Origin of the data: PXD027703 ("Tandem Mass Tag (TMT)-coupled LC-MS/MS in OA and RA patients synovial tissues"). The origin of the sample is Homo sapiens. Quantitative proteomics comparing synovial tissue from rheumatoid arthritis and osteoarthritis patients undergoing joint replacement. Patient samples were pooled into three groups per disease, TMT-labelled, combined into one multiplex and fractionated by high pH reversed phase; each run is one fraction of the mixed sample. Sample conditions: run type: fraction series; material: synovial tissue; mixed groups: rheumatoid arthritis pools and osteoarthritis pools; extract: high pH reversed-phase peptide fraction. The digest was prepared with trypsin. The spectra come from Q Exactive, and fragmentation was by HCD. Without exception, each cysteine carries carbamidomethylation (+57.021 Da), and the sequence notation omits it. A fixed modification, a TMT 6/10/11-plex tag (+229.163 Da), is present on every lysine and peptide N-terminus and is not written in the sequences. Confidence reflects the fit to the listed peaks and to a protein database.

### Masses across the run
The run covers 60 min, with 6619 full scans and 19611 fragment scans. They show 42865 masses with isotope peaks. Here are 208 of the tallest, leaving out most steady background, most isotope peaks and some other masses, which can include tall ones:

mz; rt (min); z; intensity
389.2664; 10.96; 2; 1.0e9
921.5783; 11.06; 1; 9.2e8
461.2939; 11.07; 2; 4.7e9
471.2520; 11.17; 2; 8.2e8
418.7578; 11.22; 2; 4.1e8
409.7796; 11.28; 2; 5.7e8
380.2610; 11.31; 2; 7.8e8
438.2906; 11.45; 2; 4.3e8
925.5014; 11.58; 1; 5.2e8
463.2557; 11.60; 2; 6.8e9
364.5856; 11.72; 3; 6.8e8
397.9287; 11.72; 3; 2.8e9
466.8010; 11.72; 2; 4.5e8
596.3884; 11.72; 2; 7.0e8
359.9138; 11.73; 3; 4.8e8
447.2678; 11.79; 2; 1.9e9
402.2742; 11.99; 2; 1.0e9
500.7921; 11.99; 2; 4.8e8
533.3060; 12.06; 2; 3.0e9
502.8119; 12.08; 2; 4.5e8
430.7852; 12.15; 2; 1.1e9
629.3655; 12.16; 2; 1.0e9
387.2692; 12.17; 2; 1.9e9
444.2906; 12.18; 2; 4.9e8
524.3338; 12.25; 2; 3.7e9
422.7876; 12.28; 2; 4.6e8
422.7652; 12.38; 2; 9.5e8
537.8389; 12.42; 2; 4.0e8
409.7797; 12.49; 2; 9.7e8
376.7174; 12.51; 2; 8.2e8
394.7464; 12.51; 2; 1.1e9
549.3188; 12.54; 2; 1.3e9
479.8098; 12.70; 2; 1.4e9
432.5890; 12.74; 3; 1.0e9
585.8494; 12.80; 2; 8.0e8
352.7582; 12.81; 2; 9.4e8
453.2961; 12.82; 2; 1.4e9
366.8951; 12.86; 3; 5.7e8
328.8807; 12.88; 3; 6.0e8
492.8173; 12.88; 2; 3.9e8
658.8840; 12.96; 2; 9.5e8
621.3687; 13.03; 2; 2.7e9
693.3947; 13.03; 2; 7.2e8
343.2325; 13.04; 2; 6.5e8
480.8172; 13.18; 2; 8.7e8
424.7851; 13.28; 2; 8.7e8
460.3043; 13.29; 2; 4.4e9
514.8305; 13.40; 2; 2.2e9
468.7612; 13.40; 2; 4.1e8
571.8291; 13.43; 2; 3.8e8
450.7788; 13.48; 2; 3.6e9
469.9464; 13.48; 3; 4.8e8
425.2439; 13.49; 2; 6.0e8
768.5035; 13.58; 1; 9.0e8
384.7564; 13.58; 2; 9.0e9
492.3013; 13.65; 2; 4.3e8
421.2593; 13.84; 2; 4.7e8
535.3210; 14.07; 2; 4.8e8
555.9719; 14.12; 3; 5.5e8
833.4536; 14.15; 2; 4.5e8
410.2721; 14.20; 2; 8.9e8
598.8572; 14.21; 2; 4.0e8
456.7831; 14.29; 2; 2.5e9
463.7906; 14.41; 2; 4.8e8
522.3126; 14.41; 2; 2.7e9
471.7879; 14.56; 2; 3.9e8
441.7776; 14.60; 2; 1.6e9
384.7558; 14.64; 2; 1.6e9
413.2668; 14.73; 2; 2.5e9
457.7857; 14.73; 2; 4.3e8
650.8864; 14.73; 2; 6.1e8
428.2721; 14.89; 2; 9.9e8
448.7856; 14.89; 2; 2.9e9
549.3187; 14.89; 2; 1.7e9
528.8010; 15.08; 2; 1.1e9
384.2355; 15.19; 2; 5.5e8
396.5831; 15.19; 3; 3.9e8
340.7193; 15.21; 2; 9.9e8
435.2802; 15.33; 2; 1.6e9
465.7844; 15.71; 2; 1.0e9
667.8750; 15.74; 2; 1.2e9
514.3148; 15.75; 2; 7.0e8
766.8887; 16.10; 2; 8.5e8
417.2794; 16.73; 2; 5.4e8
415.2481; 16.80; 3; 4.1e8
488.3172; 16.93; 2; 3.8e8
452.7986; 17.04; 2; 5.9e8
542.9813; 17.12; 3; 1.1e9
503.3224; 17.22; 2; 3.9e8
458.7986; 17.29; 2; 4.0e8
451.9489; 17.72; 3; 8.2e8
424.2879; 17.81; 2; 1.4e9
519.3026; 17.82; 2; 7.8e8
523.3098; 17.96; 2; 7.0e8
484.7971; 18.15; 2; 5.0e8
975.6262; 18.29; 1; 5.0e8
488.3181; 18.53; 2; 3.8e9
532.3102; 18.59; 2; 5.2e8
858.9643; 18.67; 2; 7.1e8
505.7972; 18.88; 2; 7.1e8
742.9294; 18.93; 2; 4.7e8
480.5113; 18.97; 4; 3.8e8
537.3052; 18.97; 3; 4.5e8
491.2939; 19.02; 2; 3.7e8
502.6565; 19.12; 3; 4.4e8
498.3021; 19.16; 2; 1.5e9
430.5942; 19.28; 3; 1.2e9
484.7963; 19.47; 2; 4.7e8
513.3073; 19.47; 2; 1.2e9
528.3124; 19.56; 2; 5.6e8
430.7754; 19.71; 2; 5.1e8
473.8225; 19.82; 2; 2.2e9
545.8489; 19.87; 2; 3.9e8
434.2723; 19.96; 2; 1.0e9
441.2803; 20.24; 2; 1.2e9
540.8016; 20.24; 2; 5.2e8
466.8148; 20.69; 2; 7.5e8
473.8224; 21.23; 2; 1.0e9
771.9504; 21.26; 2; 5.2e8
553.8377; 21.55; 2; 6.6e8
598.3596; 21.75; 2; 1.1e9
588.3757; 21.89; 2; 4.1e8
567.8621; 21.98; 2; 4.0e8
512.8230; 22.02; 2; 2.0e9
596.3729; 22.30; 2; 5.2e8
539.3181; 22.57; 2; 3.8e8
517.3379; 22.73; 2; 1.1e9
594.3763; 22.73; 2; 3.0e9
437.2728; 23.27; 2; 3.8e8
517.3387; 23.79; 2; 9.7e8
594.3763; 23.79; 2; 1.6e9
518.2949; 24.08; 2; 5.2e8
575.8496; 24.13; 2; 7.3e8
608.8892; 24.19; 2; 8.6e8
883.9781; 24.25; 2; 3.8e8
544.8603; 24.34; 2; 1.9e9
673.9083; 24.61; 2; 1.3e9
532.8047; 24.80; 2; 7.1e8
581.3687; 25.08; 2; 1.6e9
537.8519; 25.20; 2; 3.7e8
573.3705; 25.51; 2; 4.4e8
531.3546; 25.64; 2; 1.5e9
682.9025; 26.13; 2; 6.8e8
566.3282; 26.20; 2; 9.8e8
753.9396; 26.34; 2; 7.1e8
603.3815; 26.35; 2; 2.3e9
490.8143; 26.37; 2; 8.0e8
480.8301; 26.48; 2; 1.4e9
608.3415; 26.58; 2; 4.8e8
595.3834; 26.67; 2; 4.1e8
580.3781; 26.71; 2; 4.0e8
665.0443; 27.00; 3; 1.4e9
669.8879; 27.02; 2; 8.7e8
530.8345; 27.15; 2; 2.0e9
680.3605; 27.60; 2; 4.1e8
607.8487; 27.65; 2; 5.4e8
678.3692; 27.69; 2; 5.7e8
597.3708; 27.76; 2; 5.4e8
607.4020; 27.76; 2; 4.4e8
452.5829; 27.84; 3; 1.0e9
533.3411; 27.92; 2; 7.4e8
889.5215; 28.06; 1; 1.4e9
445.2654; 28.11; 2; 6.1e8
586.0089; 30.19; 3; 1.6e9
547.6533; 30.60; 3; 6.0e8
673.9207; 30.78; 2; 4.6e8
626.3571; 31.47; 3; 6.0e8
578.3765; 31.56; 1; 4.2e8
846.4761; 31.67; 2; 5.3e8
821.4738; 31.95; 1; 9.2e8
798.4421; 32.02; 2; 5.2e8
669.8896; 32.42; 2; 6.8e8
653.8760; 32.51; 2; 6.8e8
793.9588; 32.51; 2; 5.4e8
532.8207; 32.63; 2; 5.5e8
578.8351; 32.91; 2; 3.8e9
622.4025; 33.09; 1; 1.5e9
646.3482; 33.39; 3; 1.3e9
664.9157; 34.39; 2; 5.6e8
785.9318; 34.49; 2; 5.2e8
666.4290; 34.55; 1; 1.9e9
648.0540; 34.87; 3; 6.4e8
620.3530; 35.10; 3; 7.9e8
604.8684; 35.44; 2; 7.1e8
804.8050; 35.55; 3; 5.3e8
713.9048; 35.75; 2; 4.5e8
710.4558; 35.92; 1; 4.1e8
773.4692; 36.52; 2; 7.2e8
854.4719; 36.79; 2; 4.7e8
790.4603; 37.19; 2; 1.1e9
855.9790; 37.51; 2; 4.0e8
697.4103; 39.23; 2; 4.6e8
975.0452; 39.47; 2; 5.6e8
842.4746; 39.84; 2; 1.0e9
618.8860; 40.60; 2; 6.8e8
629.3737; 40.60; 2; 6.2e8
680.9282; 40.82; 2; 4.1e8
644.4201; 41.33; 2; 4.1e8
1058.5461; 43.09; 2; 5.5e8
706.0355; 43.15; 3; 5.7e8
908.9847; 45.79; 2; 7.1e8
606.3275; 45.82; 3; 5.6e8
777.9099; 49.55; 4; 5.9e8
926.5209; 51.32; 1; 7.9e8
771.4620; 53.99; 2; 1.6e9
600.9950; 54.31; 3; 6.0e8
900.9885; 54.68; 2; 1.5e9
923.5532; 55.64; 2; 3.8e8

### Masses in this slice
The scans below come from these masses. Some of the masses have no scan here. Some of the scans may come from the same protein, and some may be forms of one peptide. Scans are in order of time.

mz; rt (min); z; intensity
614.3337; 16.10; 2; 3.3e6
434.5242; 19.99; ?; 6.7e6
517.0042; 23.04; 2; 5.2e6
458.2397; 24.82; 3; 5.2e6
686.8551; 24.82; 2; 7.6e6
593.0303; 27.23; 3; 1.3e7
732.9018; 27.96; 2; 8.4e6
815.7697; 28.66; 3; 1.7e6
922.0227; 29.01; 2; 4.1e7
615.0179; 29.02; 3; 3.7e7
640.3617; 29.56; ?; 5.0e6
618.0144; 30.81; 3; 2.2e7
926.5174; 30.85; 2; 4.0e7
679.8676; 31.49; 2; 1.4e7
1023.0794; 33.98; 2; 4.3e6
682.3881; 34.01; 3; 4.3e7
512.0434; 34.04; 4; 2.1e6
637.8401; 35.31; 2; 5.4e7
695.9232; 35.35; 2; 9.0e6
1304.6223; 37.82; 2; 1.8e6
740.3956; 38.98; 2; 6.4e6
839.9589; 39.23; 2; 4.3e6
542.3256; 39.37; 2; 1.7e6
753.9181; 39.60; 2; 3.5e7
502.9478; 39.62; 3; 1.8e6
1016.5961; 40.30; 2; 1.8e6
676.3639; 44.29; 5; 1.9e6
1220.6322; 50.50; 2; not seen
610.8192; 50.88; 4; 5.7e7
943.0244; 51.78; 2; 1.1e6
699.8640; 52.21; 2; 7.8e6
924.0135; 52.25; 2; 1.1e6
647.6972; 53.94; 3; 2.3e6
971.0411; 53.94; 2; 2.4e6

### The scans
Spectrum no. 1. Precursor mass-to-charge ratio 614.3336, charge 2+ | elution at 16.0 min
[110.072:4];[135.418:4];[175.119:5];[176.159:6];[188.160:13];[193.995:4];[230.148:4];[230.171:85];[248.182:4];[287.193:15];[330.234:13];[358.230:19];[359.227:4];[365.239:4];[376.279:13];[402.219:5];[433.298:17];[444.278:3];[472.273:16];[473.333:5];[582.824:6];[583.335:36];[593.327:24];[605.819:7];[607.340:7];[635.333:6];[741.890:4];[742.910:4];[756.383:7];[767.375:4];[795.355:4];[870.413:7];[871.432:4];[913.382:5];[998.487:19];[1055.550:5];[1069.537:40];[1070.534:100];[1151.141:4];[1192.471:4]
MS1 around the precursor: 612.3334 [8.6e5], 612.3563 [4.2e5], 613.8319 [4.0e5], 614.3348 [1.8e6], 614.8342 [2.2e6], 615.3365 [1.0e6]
Annotated peaks: 230.17 tag ion, 287.19 b1, 330.23 a2, 358.23 b2, 376.28 y1, 433.30 y2, 444.28 a3, 472.27 b3, 593.33 y3, 605.82 parent-NH3²⁺, 607.34 a4, 635.33 b4, 756.38 y4, 767.38 a5, 795.36 b5
ID: GANYCGK
ID confidence: 99%
Alternative assignments: -

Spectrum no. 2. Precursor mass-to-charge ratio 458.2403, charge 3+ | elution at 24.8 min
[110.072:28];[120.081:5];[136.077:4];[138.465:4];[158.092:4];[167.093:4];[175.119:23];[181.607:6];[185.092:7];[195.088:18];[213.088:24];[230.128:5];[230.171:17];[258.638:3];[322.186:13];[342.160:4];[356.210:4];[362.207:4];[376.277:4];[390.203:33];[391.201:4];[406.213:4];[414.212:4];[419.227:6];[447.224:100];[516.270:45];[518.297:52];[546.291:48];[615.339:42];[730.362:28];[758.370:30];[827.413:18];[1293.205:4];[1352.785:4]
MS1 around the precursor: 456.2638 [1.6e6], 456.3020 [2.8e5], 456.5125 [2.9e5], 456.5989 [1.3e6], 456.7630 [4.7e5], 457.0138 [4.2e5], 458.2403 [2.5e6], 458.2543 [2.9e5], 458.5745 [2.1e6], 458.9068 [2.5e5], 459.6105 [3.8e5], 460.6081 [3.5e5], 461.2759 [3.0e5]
Annotated peaks: 110.07 imm H, 120.08 imm F, 158.09 y1-NH3, 167.09 internal GH-CO, 175.12 y1, 185.09 internal PD-CO, 195.09 internal GH, 213.09 internal PD, 230.13 y3²⁺, 230.17 tag ion, 258.64 y4²⁺, 322.19 y2, 362.21 a1, 390.20 b1, 414.21 y7²⁺, 419.23 a2, 447.22 b2, 516.27 y4, 518.30 a3, 546.29 b3, 615.34 y5, 730.36 y6, 758.37 b5, 827.41 y7
ID: CGVPDVGHFR
ID confidence: 99%
Alternative assignments: -

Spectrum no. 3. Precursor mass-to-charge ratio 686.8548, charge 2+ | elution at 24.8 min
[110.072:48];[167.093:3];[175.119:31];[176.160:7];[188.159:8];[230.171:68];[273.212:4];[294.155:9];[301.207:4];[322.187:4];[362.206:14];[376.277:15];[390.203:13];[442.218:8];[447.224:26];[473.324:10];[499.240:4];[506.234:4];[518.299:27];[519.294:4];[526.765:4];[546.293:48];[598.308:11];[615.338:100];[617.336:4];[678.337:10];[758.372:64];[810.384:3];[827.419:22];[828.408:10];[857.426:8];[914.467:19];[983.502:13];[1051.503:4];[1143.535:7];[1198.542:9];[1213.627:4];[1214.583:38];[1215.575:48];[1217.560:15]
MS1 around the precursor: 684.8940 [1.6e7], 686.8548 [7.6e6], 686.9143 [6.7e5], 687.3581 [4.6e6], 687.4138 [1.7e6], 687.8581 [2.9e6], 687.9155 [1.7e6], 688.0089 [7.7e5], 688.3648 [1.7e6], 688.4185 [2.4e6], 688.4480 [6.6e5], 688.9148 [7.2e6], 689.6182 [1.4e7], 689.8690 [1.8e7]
The same neutral mass as scan 2, in a different charge state and at about the same time. Shared peaks include scan 2's b1, b2, b3, b5, y1, y2, y5 and y7.
Annotated peaks: 110.07 imm H, 175.12 y1, 230.17 tag ion, 294.16 internal VGH, 322.19 y2, 362.21 a1, 390.20 b1, 442.22 y3-NH3, 447.22 b2, 499.24 y4-NH3, 506.23 internal PDVGH, 518.30 a3, 546.29 b3, 598.31 y5-NH3, 615.34 y5, 678.34 parent-NH3²⁺, 758.37 b5, 810.38 y7-NH3, 827.42 y7, 914.47 b7, 983.50 y9
ID: CGVPDVGHFR
ID confidence: 99%
Alternative assignments: -

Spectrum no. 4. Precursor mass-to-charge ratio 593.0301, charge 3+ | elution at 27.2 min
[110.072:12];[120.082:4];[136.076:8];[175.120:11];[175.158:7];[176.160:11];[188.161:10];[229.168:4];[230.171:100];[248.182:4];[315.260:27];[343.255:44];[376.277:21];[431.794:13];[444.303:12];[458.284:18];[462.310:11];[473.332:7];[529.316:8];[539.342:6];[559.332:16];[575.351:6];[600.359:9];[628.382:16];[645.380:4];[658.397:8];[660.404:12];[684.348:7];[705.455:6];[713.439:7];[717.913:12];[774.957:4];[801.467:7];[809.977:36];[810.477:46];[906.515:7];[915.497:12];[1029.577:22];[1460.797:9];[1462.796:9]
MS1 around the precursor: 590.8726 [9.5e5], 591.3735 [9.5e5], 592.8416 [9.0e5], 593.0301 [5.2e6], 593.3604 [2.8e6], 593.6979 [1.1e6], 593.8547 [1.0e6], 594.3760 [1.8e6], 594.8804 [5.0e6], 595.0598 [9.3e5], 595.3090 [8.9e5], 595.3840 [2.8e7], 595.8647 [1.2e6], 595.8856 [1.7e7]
Annotated peaks: 230.17 tag ion, 315.26 a1, 343.26 b1, 376.28 y1, 431.79 y3²⁺, 458.28 b2, 529.32 b3, 600.36 b4, 660.40 y8²⁺, 713.44 b5, 717.91 y9²⁺, 915.50 b7
ID: IDAAISDKEK
ID confidence: 99%
Alternative assignments: -

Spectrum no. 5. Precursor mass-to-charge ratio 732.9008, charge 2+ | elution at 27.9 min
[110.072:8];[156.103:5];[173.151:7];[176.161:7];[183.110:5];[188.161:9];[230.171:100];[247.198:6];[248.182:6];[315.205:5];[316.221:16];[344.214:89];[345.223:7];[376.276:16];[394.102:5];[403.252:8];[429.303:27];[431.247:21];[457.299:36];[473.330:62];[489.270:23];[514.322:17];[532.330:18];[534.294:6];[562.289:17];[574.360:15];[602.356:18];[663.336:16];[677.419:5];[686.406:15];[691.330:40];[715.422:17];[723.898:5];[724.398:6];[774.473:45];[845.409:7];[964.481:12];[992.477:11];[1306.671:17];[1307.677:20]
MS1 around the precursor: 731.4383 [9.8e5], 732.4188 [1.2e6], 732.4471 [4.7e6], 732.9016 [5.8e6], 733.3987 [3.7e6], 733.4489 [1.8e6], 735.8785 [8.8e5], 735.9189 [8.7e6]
Annotated peaks: 230.17 tag ion, 316.22 a1, 344.21 b1, 376.28 y1, 403.25 a2, 431.25 b2, 473.33 y2, 534.29 a3, 562.29 b3, 663.34 a4, 677.42 y4, 691.33 b4, 723.90 parent-H2O²⁺, 724.40 parent-H2O²⁺ iso1, 774.47 y5, 845.41 b6, 964.48 a7, 992.48 b7
ID: NSMEPGFPK
ID confidence: 99%
Alternative assignments: -

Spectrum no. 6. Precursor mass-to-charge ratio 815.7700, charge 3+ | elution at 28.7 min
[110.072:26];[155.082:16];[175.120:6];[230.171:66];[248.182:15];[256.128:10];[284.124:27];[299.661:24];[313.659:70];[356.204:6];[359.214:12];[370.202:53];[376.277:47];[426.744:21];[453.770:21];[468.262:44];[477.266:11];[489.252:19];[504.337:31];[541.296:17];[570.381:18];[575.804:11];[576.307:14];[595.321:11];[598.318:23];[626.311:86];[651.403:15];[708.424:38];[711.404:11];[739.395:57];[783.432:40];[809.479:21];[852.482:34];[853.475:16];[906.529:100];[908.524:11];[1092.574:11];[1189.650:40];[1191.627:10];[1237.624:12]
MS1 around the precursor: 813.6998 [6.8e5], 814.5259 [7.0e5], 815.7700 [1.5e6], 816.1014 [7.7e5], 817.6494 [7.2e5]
Annotated peaks: 110.07 imm H, 155.08 internal PG, 230.17 tag ion, 256.13 internal PTG, 284.12 internal PGE, 313.66 b4²⁺, 370.20 b5²⁺, 376.28 y1, 426.74 b6²⁺, 453.77 y6²⁺, 468.26 b7-H2O²⁺, 477.27 b7²⁺, 489.25 b3, 504.34 y2, 541.30 b8²⁺, 575.80 b9-H2O²⁺, 576.31 b9-NH3²⁺, 595.32 y9²⁺, 598.32 a4, 626.31 b4, 651.40 y3, 708.42 y4, 711.40 a5, 739.40 b5, 809.48 y5, 852.48 b6, 906.53 y6, 1092.57 y8, 1189.65 y9, 1237.62 b10-H2O
ID: DSGHLLTQSSPGEPTGFQK isolated at M+1
ID confidence: 99%
Alternative assignments: -

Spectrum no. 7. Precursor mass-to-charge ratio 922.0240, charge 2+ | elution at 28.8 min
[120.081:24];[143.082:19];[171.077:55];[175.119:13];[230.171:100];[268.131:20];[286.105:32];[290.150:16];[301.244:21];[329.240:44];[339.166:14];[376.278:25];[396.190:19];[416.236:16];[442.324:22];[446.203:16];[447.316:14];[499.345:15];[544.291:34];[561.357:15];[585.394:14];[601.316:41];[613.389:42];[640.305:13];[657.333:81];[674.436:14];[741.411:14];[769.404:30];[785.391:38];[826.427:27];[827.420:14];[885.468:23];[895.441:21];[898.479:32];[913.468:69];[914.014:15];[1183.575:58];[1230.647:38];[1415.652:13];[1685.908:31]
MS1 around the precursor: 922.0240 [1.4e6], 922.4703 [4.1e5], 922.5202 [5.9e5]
Annotated peaks: 230.17 tag ion, 301.24 a1, 329.24 b1, 376.28 y1, 442.32 b2, 447.32 y2, 499.35 b3, 561.36 y3, 585.39 a4, 613.39 b4, 674.44 y4, 1230.65 y9
ID: VLGNPSNEELNAK
ID confidence: 99%
Alternative assignments: -

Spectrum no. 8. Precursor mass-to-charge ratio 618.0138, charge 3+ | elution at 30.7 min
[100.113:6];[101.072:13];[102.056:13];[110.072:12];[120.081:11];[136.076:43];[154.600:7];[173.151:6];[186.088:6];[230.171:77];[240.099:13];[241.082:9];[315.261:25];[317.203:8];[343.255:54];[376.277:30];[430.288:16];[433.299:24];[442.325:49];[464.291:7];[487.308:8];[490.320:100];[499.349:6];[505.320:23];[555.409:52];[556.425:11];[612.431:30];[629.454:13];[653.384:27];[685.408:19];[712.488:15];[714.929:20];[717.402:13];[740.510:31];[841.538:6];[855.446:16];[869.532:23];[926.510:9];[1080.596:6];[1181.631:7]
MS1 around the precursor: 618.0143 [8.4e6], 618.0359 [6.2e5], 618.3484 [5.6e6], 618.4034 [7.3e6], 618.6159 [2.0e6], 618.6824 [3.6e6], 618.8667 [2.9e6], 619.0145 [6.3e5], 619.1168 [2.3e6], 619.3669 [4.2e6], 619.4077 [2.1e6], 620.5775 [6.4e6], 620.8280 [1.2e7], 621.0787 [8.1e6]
Annotated peaks: 101.07 imm Q, 102.06 imm E, 136.08 imm Y, 186.09 internal GQ, 230.17 tag ion, 315.26 a1, 343.26 b1, 376.28 y1, 433.30 y2, 442.33 b2, 490.32 y3, 555.41 b3, 612.43 b4, 653.38 y4, 841.54 a6, 855.45 y6, 869.53 b6, 1181.63 b9-H2O
ID: IVLGQEQDSYGGK
ID confidence: 99%
Alternative assignments: -

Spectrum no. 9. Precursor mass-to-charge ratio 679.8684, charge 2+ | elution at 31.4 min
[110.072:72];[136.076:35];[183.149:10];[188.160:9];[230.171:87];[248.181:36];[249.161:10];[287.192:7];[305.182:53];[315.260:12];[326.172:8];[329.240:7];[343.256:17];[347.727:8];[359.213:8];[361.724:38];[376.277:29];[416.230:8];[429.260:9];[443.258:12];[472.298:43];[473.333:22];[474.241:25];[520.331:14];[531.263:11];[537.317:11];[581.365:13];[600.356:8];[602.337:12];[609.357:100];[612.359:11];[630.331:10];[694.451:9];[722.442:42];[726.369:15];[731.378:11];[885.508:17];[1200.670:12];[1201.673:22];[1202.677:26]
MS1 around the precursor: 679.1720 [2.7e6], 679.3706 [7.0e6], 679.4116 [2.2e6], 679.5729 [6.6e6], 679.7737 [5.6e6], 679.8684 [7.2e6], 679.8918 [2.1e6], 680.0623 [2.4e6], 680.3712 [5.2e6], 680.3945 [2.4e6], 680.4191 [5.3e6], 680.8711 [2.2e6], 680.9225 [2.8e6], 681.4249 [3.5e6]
Annotated peaks: 110.07 imm H, 136.08 imm Y, 230.17 tag ion, 315.26 a1, 343.26 b1, 361.72 b4²⁺, 443.26 b5²⁺, 472.30 b2, 581.37 a3, 609.36 b3, 694.45 a4, 722.44 b4, 885.51 b5
ID: LEHLYLNNN
ID confidence: 95%
Alternative assignments: -

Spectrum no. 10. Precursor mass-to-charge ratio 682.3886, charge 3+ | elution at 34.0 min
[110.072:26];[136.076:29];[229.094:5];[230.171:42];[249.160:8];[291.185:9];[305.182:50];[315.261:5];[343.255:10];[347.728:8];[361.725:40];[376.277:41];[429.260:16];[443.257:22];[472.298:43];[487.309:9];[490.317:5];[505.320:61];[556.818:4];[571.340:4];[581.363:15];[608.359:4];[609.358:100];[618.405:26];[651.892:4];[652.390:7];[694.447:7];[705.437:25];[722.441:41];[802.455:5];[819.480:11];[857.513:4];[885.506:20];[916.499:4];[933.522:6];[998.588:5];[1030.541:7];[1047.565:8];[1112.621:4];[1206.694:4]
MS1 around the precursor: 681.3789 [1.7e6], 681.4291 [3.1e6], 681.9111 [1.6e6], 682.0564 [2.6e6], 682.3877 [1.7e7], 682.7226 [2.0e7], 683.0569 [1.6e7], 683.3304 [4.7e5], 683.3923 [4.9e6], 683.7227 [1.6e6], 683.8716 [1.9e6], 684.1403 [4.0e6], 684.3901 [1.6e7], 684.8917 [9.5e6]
Against scan 9, this peptide measures about 686.42 Da heavier. Recurring here: scan 9's b1, b2, b3, b4, b4²⁺, b5 and b5²⁺.
Annotated peaks: 110.07 imm H, 136.08 imm Y, 229.09 internal NN, 230.17 tag ion, 305.18 b3²⁺, 315.26 a1, 343.26 b1, 361.73 b4²⁺, 376.28 y1, 443.26 b5²⁺, 472.30 b2, 487.31 y2-H2O, 505.32 y2, 556.82 b7²⁺, 581.36 a3, 609.36 b3, 618.41 y3, 694.45 a4, 705.44 y4, 722.44 b4, 802.46 y5-NH3, 819.48 y5, 857.51 a5, 885.51 b5, 916.50 y6-NH3, 933.52 y6, 998.59 b6, 1030.54 y7-NH3, 1047.57 y7
ID: LEHLYLNNNSIEK
ID confidence: 99%
Alternative assignments: -

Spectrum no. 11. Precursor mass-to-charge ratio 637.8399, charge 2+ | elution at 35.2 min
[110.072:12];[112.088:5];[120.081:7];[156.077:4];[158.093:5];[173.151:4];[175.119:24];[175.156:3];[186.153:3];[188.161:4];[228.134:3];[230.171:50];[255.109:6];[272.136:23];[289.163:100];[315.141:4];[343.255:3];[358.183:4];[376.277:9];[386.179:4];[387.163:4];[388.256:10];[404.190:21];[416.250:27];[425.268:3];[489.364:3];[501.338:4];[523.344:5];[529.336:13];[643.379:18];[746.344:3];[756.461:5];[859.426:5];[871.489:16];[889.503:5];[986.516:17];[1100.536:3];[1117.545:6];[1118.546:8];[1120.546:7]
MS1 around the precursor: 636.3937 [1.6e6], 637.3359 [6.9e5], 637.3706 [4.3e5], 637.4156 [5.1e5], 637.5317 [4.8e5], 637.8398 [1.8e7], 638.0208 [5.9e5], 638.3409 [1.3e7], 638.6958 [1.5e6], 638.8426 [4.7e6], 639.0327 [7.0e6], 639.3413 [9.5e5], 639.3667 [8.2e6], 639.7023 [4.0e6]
Annotated peaks: 112.09 imm R-NH3, 158.09 y1-NH3, 175.12 y1, 228.13 internal IN, 230.17 tag ion, 272.14 y2-NH3, 289.16 y2, 386.18 y3-H2O, 387.16 y3-NH3, 388.26 a1, 404.19 y3, 416.25 b1, 501.34 a2, 529.34 b2, 643.38 b3, 746.34 y6, 756.46 b4, 859.43 y7, 871.49 b5, 986.52 b6
ID: WINLDN[+0.9840]NR
ID confidence: 99%
Alternative assignments: -

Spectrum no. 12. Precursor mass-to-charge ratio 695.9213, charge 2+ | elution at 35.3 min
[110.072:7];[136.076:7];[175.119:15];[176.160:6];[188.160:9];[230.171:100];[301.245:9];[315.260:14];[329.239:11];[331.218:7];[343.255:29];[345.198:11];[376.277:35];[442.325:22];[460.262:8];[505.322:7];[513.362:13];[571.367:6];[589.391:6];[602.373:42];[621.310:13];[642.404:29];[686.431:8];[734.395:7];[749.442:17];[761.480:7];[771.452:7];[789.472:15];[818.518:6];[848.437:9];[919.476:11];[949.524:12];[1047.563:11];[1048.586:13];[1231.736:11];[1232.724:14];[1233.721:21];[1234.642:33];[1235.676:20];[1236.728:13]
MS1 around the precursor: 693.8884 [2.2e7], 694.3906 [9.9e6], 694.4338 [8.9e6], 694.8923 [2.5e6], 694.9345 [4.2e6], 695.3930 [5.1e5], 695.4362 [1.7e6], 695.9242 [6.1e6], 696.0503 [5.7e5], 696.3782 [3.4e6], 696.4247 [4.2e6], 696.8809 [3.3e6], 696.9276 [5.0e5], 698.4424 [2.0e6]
Annotated peaks: 230.17 tag ion, 315.26 a1, 343.26 b1, 376.28 y1, 442.33 b2, 505.32 y2, 513.36 b3, 602.37 y3, 642.40 b4, 749.44 y4, 761.48 a5, 789.47 b5, 949.52 y6, 1048.59 y7
ID: LVAEFPEK
ID confidence: 99%
Alternative assignments: -

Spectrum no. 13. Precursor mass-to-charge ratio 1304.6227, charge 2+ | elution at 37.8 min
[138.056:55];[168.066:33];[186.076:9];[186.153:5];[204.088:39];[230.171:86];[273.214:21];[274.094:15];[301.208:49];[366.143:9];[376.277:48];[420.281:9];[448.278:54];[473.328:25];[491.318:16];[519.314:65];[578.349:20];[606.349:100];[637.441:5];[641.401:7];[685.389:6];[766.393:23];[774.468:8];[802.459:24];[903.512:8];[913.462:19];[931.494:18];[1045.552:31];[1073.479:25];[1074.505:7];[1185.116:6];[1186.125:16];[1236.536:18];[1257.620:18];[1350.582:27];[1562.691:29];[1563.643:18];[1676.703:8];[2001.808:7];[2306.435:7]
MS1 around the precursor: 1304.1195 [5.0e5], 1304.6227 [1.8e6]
Annotated peaks: 230.17 tag ion, 273.21 a1, 301.21 b1, 376.28 y1, 420.28 a2, 448.28 b2, 491.32 a3, 519.31 b3, 578.35 a4, 606.35 b4, 685.39 b5-H2O, 766.39 y4, 774.47 a6, 802.46 b6, 903.51 a7, 913.46 y5, 931.49 b7, 1045.55 b8, 1073.48 y6, 1236.54 y7, 1257.62 b10, 1350.58 y8, 1562.69 y10, 1676.70 y11
ID: AFASPVENPDNYCFCTEK isolated at M+1
ID confidence: 99%
Alternative assignments: -

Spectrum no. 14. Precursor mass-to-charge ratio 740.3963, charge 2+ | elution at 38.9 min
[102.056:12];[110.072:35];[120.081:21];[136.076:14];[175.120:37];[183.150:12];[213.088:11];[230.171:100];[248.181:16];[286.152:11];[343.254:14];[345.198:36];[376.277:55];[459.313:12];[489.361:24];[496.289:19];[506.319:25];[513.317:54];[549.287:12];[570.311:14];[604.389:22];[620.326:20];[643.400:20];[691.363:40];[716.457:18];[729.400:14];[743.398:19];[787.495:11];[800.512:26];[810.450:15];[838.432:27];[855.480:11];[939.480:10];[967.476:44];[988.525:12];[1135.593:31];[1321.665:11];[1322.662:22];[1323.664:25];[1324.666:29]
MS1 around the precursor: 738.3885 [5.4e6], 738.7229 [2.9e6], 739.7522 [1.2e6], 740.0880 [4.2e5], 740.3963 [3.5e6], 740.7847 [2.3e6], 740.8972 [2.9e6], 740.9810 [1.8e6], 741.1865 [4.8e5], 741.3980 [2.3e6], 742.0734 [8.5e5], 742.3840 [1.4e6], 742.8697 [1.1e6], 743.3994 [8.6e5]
Annotated peaks: 102.06 imm E, 120.08 imm F, 175.12 y1, 230.17 tag ion, 286.15 y2-NH3, 345.20 b1, 496.29 y4-NH3, 513.32 y4, 549.29 b3, 620.33 b4, 691.36 b5, 838.43 b6, 939.48 a7, 967.48 b7, 988.53 y9, 1135.59 y10
ID: DFGAAFEPLQR
ID confidence: 99%
Alternative assignments: -

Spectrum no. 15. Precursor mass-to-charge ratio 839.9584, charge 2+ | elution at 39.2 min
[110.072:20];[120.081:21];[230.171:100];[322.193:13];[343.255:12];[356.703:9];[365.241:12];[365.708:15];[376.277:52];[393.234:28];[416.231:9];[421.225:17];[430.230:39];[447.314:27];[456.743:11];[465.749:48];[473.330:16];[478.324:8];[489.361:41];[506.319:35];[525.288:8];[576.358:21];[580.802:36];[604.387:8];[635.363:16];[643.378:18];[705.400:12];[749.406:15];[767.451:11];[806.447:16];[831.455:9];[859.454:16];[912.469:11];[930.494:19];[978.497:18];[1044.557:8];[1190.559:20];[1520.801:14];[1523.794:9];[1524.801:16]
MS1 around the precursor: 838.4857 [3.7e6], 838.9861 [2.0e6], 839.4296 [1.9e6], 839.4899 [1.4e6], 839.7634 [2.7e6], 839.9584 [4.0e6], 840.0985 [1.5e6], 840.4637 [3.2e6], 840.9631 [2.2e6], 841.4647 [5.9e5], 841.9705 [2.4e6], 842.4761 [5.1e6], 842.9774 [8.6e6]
Annotated peaks: 230.17 tag ion, 365.24 a1, 376.28 y1, 393.23 b1, 478.32 a2, 489.36 y2, 506.32 b2, 604.39 y3, 635.36 b3, 749.41 b4, 767.45 y4, 831.46 parent-NH3²⁺, 912.47 b5, 1044.56 y6, 1190.56 b7
ID: YLENYYDLK
ID confidence: 99%
Alternative assignments: -

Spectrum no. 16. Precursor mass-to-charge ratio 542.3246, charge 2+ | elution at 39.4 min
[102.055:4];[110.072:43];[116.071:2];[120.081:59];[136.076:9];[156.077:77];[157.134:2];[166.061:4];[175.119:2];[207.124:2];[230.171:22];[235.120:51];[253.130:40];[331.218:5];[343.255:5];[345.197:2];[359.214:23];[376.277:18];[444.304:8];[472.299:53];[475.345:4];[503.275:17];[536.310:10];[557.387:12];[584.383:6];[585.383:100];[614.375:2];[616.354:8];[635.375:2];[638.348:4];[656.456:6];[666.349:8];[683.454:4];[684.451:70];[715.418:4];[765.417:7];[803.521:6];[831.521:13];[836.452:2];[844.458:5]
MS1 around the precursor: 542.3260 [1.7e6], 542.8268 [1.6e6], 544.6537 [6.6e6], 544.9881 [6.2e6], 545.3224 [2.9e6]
Annotated peaks: 102.06 imm E, 110.07 imm H, 120.08 imm F, 156.08 y1, 230.17 tag ion, 235.12 y2-H2O, 253.13 y2, 331.22 a1, 359.21 b1, 444.30 a2, 472.30 b2, 557.39 a3, 585.38 b3, 656.46 a4, 684.45 b4, 803.52 a5, 831.52 b5
ID: ELIVFPH
ID confidence: 98%
Alternative assignments: -

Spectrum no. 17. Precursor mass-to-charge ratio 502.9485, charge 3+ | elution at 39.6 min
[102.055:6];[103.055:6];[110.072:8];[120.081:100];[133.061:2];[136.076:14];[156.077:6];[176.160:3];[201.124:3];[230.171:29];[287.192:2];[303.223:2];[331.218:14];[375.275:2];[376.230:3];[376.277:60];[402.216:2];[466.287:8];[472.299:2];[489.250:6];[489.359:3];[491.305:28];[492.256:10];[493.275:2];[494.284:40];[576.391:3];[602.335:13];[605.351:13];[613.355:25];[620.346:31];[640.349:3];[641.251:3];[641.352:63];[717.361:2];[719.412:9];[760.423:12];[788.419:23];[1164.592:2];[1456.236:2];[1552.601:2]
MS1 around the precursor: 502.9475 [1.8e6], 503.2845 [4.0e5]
Annotated peaks: 102.06 imm E, 120.08 imm F, 136.08 imm Y, 230.17 tag ion, 303.22 a1, 331.22 b1, 376.28 y1, 466.29 a2, 491.31 y2, 494.28 b2, 602.34 y3-H2O, 613.36 a3, 620.35 y3, 641.35 b3, 719.41 y4, 760.42 a4, 788.42 b4
ID: TYFFVEDK
ID confidence: 99%
Alternative assignments: -

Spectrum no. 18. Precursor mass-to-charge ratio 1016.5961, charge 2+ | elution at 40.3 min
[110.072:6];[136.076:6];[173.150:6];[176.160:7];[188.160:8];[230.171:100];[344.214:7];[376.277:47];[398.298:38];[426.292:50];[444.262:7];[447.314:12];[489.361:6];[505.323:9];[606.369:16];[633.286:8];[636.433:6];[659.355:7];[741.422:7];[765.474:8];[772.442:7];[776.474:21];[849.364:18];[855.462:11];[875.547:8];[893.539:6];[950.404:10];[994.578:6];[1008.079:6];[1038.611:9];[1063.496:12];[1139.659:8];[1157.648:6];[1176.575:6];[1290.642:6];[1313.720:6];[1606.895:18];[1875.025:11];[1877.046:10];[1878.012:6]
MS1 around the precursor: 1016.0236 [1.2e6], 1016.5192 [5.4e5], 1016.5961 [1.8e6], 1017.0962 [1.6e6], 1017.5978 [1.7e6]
Annotated peaks: 136.08 imm Y, 230.17 tag ion, 376.28 y1, 398.30 a2, 426.29 b2, 505.32 y2, 606.37 y3, 636.43 b4, 765.47 b5, 776.47 y5, 875.55 y6, 893.54 b6, 994.58 b7, 1008.08 parent-NH3²⁺, 1038.61 y7, 1139.66 y8, 1157.65 b8, 1313.72 b10, 1606.90 y12
ID: PVPLEQTYVGITEK
ID confidence: 99%
Alternative assignments: -

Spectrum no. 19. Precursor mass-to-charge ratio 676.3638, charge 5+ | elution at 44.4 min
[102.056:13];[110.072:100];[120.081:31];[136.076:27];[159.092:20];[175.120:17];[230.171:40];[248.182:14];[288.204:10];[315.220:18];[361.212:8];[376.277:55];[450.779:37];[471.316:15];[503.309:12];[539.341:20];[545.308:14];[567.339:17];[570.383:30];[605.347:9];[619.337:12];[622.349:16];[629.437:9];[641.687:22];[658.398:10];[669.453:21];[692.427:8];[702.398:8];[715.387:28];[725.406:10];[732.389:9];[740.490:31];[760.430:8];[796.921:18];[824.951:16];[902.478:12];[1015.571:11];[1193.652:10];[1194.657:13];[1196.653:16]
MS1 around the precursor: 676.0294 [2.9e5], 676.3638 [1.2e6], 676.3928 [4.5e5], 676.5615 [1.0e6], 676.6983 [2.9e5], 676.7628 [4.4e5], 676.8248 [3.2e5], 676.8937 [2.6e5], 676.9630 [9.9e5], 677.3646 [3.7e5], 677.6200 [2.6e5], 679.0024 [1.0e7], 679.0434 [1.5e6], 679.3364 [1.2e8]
Annotated peaks: 102.06 imm E, 110.07 imm H, 136.08 imm Y, 159.09 imm W, 175.12 y1, 230.17 tag ion, 315.22 y3²⁺, 450.78 y6²⁺, 471.32 b3, 503.31 b8²⁺, 567.34 b9²⁺, 570.38 b4, 622.35 y9²⁺, 629.44 y3, 669.45 b5, 715.39 y10²⁺, 740.49 b6, 760.43 b13²⁺, 796.92 y11²⁺, 824.95 b14²⁺, 1015.57 y7
ID: AVAVVAHQQLSEGEHYWEVDVGDKPR
ID confidence: 99%
Alternative assignments: -

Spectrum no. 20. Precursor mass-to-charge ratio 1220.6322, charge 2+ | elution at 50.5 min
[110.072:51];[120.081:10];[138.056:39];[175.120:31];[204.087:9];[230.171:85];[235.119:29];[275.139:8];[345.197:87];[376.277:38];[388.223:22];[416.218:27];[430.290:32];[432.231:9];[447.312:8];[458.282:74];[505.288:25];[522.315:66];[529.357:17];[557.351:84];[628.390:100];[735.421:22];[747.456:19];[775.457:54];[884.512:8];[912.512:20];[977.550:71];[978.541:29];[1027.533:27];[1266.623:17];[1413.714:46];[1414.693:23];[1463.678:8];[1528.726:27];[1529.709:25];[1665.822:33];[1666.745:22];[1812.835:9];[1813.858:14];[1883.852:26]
Annotated peaks: 110.07 imm H, 120.08 imm F, 175.12 y1, 230.17 tag ion, 235.12 internal PH, 345.20 b1, 430.29 a2, 458.28 b2, 505.29 y4-NH3, 522.32 y4, 529.36 a3, 557.35 b3, 628.39 b4, 735.42 y6, 747.46 a5, 775.46 b5, 912.51 b6, 977.55 y8, 1027.53 b7, 1266.62 y11, 1413.71 y12, 1463.68 b11, 1528.73 y13, 1665.82 y14, 1812.84 y15
ID: DLVAFHDFSSDLENVPHLR
ID confidence: 99%
Alternative assignments: -

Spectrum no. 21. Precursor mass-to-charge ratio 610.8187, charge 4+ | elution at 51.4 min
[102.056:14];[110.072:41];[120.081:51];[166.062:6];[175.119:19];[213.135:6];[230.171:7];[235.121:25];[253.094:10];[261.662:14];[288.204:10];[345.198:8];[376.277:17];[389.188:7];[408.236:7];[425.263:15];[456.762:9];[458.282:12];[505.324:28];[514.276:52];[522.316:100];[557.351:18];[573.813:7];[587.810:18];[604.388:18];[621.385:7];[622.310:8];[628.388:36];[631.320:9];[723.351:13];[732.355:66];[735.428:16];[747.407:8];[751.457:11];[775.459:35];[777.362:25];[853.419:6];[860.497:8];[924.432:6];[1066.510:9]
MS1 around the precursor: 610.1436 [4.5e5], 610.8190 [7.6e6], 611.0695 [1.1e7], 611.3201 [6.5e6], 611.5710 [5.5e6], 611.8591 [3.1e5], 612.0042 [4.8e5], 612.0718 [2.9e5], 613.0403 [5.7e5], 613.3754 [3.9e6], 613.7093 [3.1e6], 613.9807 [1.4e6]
The same neutral mass as scan 20, in a different charge state. Recurring here: scan 20's b1, b2, b3, b4, b5, y1, y4 and y6.
Annotated peaks: 102.06 imm E, 110.07 imm H, 120.08 imm F, 175.12 y1, 213.14 y3²⁺, 230.17 tag ion, 235.12 internal PH, 253.09 internal HD, 261.66 y4²⁺, 288.20 y2, 345.20 b1, 408.24 y3-NH3, 425.26 y3, 456.76 b6²⁺, 458.28 b2, 514.28 b7²⁺, 522.32 y4, 557.35 b3, 587.81 b8²⁺, 621.39 y5, 628.39 b4, 631.32 b9²⁺, 723.35 b11-H2O²⁺, 732.36 b11²⁺, 735.43 y6, 775.46 b5, 853.42 b13²⁺
ID: DLVAFHDFSSDLENVPHLR
ID confidence: 99%
Alternative assignments: -

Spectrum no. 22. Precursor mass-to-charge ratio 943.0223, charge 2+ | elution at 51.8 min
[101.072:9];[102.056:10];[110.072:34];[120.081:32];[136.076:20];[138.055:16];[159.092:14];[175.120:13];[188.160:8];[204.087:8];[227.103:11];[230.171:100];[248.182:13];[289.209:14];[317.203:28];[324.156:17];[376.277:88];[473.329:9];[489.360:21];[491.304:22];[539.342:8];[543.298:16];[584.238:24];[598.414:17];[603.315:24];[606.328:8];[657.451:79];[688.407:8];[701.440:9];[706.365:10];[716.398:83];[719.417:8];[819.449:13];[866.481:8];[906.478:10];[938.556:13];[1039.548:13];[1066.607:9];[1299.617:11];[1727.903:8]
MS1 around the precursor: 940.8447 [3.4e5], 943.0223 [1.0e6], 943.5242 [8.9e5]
Annotated peaks: 102.06 imm E, 120.08 imm F, 136.08 imm Y, 230.17 tag ion, 289.21 a1, 317.20 b1, 376.28 y1, 491.30 y2, 543.30 b3, 606.33 y3, 706.37 b4, 719.42 y4, 819.45 b5, 866.48 y5, 906.48 b6, 1066.61 y7
ID: SPEYLSLFIDDK
ID confidence: 99%
Alternative assignments: -

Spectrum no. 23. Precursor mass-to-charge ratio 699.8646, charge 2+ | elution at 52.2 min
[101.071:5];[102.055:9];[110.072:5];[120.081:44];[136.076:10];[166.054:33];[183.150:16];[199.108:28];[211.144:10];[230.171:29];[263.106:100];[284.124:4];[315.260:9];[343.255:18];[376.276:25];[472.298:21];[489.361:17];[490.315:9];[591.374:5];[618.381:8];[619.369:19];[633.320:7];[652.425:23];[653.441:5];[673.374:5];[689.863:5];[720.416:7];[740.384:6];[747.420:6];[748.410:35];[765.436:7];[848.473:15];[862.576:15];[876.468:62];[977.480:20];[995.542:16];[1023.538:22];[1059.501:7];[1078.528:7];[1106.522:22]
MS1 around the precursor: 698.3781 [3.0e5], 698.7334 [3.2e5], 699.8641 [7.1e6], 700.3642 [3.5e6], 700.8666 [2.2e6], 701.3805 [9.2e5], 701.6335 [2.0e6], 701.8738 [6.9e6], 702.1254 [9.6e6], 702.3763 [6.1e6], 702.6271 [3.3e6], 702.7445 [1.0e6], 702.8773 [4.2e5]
Annotated peaks: 101.07 imm Q, 102.06 imm E, 120.08 imm F, 166.05 y1, 183.15 internal LP-CO, 199.11 y2-CH4SO, 211.14 internal LP, 230.17 tag ion, 263.11 y2, 315.26 a1, 343.26 b1, 472.30 b2, 591.37 a3, 619.37 b3, 720.42 a4, 748.41 b4, 848.47 a5, 876.47 b5, 995.54 a6, 1023.54 b6
ID: IEFEQFLPM[+15.9949]
ID confidence: 95%
Alternative assignments: -

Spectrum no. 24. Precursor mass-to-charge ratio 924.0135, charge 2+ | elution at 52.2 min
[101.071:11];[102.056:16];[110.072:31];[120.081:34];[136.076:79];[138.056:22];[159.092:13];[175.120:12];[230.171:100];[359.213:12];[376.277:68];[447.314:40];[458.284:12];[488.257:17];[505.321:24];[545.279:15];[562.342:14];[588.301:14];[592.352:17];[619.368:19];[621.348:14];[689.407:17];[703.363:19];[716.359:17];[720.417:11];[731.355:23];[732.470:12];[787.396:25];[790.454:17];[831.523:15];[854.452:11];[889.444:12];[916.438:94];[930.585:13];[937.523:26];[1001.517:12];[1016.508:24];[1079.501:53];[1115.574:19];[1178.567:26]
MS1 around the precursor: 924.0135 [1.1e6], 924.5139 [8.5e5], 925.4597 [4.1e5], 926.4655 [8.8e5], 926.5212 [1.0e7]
Annotated peaks: 102.06 imm E, 159.09 imm W, 230.17 tag ion, 359.21 b1, 376.28 y1, 447.31 y2, 488.26 b2, 545.28 b3, 562.34 y3, 619.37 y4, 703.36 a4, 731.36 b4, 831.52 y6, 930.59 y7, 1016.51 b6, 1115.57 b7
ID: EEGWWVVIGDAK
ID confidence: 99%
Alternative assignments: -

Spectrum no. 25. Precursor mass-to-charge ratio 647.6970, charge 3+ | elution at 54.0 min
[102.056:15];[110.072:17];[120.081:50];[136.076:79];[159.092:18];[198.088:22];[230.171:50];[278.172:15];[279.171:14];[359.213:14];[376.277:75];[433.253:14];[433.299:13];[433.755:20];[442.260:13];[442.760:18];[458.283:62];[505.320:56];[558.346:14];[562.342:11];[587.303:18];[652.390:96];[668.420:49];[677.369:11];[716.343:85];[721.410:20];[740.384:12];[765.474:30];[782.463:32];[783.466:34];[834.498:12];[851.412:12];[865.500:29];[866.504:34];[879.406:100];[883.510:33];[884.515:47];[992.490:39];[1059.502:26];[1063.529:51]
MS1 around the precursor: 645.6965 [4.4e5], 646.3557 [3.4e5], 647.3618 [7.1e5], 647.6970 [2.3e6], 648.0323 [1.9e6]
Annotated peaks: 102.06 imm E, 120.08 imm F, 136.08 imm Y, 230.17 tag ion, 376.28 y1, 505.32 y2, 587.30 b3, 652.39 y3, 716.34 b4, 765.47 y4, 851.41 a5, 879.41 b5, 992.49 b6, 1063.53 b7
ID: NNEEYLALIFEK
ID confidence: 99%
Alternative assignments: -

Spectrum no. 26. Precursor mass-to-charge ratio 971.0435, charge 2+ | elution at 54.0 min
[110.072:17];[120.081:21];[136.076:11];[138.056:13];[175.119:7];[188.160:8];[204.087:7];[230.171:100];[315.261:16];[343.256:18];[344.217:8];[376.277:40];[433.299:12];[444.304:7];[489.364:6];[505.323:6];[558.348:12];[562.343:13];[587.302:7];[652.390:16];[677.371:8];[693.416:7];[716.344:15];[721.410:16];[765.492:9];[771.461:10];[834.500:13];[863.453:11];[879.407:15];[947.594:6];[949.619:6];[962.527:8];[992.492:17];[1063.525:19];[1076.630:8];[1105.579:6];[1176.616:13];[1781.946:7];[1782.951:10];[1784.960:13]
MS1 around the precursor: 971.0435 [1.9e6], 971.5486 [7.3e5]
Same neutral mass as scan 25, in a different charge state and at about the same time. Shared peaks include that scan's b3, b4, b5, b6, b7, y1, y2 and y3.
Annotated peaks: 120.08 imm F, 136.08 imm Y, 230.17 tag ion, 344.22 b1, 376.28 y1, 505.32 y2, 587.30 b3, 652.39 y3, 716.34 b4, 879.41 b5, 962.53 parent-NH3²⁺, 992.49 b6, 1063.53 b7, 1176.62 b8
ID: NNEEYLALIFEK
ID confidence: 99%
Alternative assignments: -

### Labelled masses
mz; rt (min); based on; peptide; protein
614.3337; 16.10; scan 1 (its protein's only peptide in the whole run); GANYCGK; DYSF (rests on one peptide)
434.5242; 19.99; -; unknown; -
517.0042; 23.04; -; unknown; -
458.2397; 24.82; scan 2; CGVPDVGHFR; MMP3
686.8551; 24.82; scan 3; CGVPDVGHFR; MMP3
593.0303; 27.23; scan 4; IDAAISDKEK; MMP3
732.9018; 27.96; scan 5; NSMEPGFPK; MMP3
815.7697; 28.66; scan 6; DSGHLLTQSSPGEPTGFQK isolated at M+1; SYNE3
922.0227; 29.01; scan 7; VLGNPSNEELNAK; MYL1
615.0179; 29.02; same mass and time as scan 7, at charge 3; VLGNPSNEELNAK; MYL1
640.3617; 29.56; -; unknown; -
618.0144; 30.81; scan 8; IVLGQEQDSYGGK; APCS
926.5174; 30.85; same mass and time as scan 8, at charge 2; IVLGQEQDSYGGK; APCS
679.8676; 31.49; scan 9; LEHLYLNNN; PRELP
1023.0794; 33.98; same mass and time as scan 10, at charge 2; LEHLYLNNNSIEK; PRELP
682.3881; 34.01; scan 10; LEHLYLNNNSIEK; PRELP
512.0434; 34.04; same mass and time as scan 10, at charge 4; LEHLYLNNNSIEK; PRELP
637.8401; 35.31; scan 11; WINLDN[+0.9840]NR; PRELP
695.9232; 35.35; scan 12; LVAEFPEK; SYNE3
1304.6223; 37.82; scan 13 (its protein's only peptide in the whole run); AFASPVENPDNYCFCTEK isolated at M+1; CD36 (rests on one peptide)
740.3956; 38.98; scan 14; DFGAAFEPLQR; SYNE3
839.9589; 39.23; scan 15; YLENYYDLK; MMP3
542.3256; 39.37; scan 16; ELIVFPH; SYNE3
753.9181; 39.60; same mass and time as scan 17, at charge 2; TYFFVEDK; MMP3
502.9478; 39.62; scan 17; TYFFVEDK; MMP3
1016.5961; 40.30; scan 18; PVPLEQTYVGITEK; SNRNP200
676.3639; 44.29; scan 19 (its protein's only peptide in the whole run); AVAVVAHQQLSEGEHYWEVDVGDKPR; TRIM72 (rests on one peptide)
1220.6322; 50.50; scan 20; DLVAFHDFSSDLENVPHLR; PRELP
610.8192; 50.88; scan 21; DLVAFHDFSSDLENVPHLR; PRELP
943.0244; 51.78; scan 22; SPEYLSLFIDDK; CUL3
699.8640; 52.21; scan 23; IEFEQFLPM[+15.9949]; MYL1
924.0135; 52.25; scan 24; EEGWWVVIGDAK; SNRNP200
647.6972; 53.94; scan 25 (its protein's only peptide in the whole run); NNEEYLALIFEK; QSOX1 (rests on one peptide)
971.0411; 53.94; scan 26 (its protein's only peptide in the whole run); NNEEYLALIFEK; QSOX1 (rests on one peptide)

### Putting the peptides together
- Scans 2, 3, 4, 5, 15 and 17: 5 peptides of Stromelysin-1 (MMP3, P08254). These scans cover residues 37-45, 92-101, 388-397, 400-407 and 416-424 of its 477 residues.
- Scans 6, 12, 14 and 16: 4 peptides of Nesprin-3 (SYNE3, Q6ZMZ3). These scans cover residues 401-407, 552-562, 693-700 and 891-909 of its 975 residues.
- Scans 7 and 23: 2 peptides of Myosin light chain 1/3, skeletal muscle isoform (MYL1, P05976). These scans cover residues 94-106 and 108-116 of its 194 residues.
- Scans 9, 10, 11, 20 and 21: 4 peptides of Prolargin (PRELP, P51888). These scans cover residues 130-137, 313-325 and 335-353 of its 382 residues.
- Scans 18 and 24: 2 peptides of U5 small nuclear ribonucleoprotein 200 kDa helicase (SNRNP200, O75643). These scans cover residues 682-695 and 2061-2072 of its 2136 residues.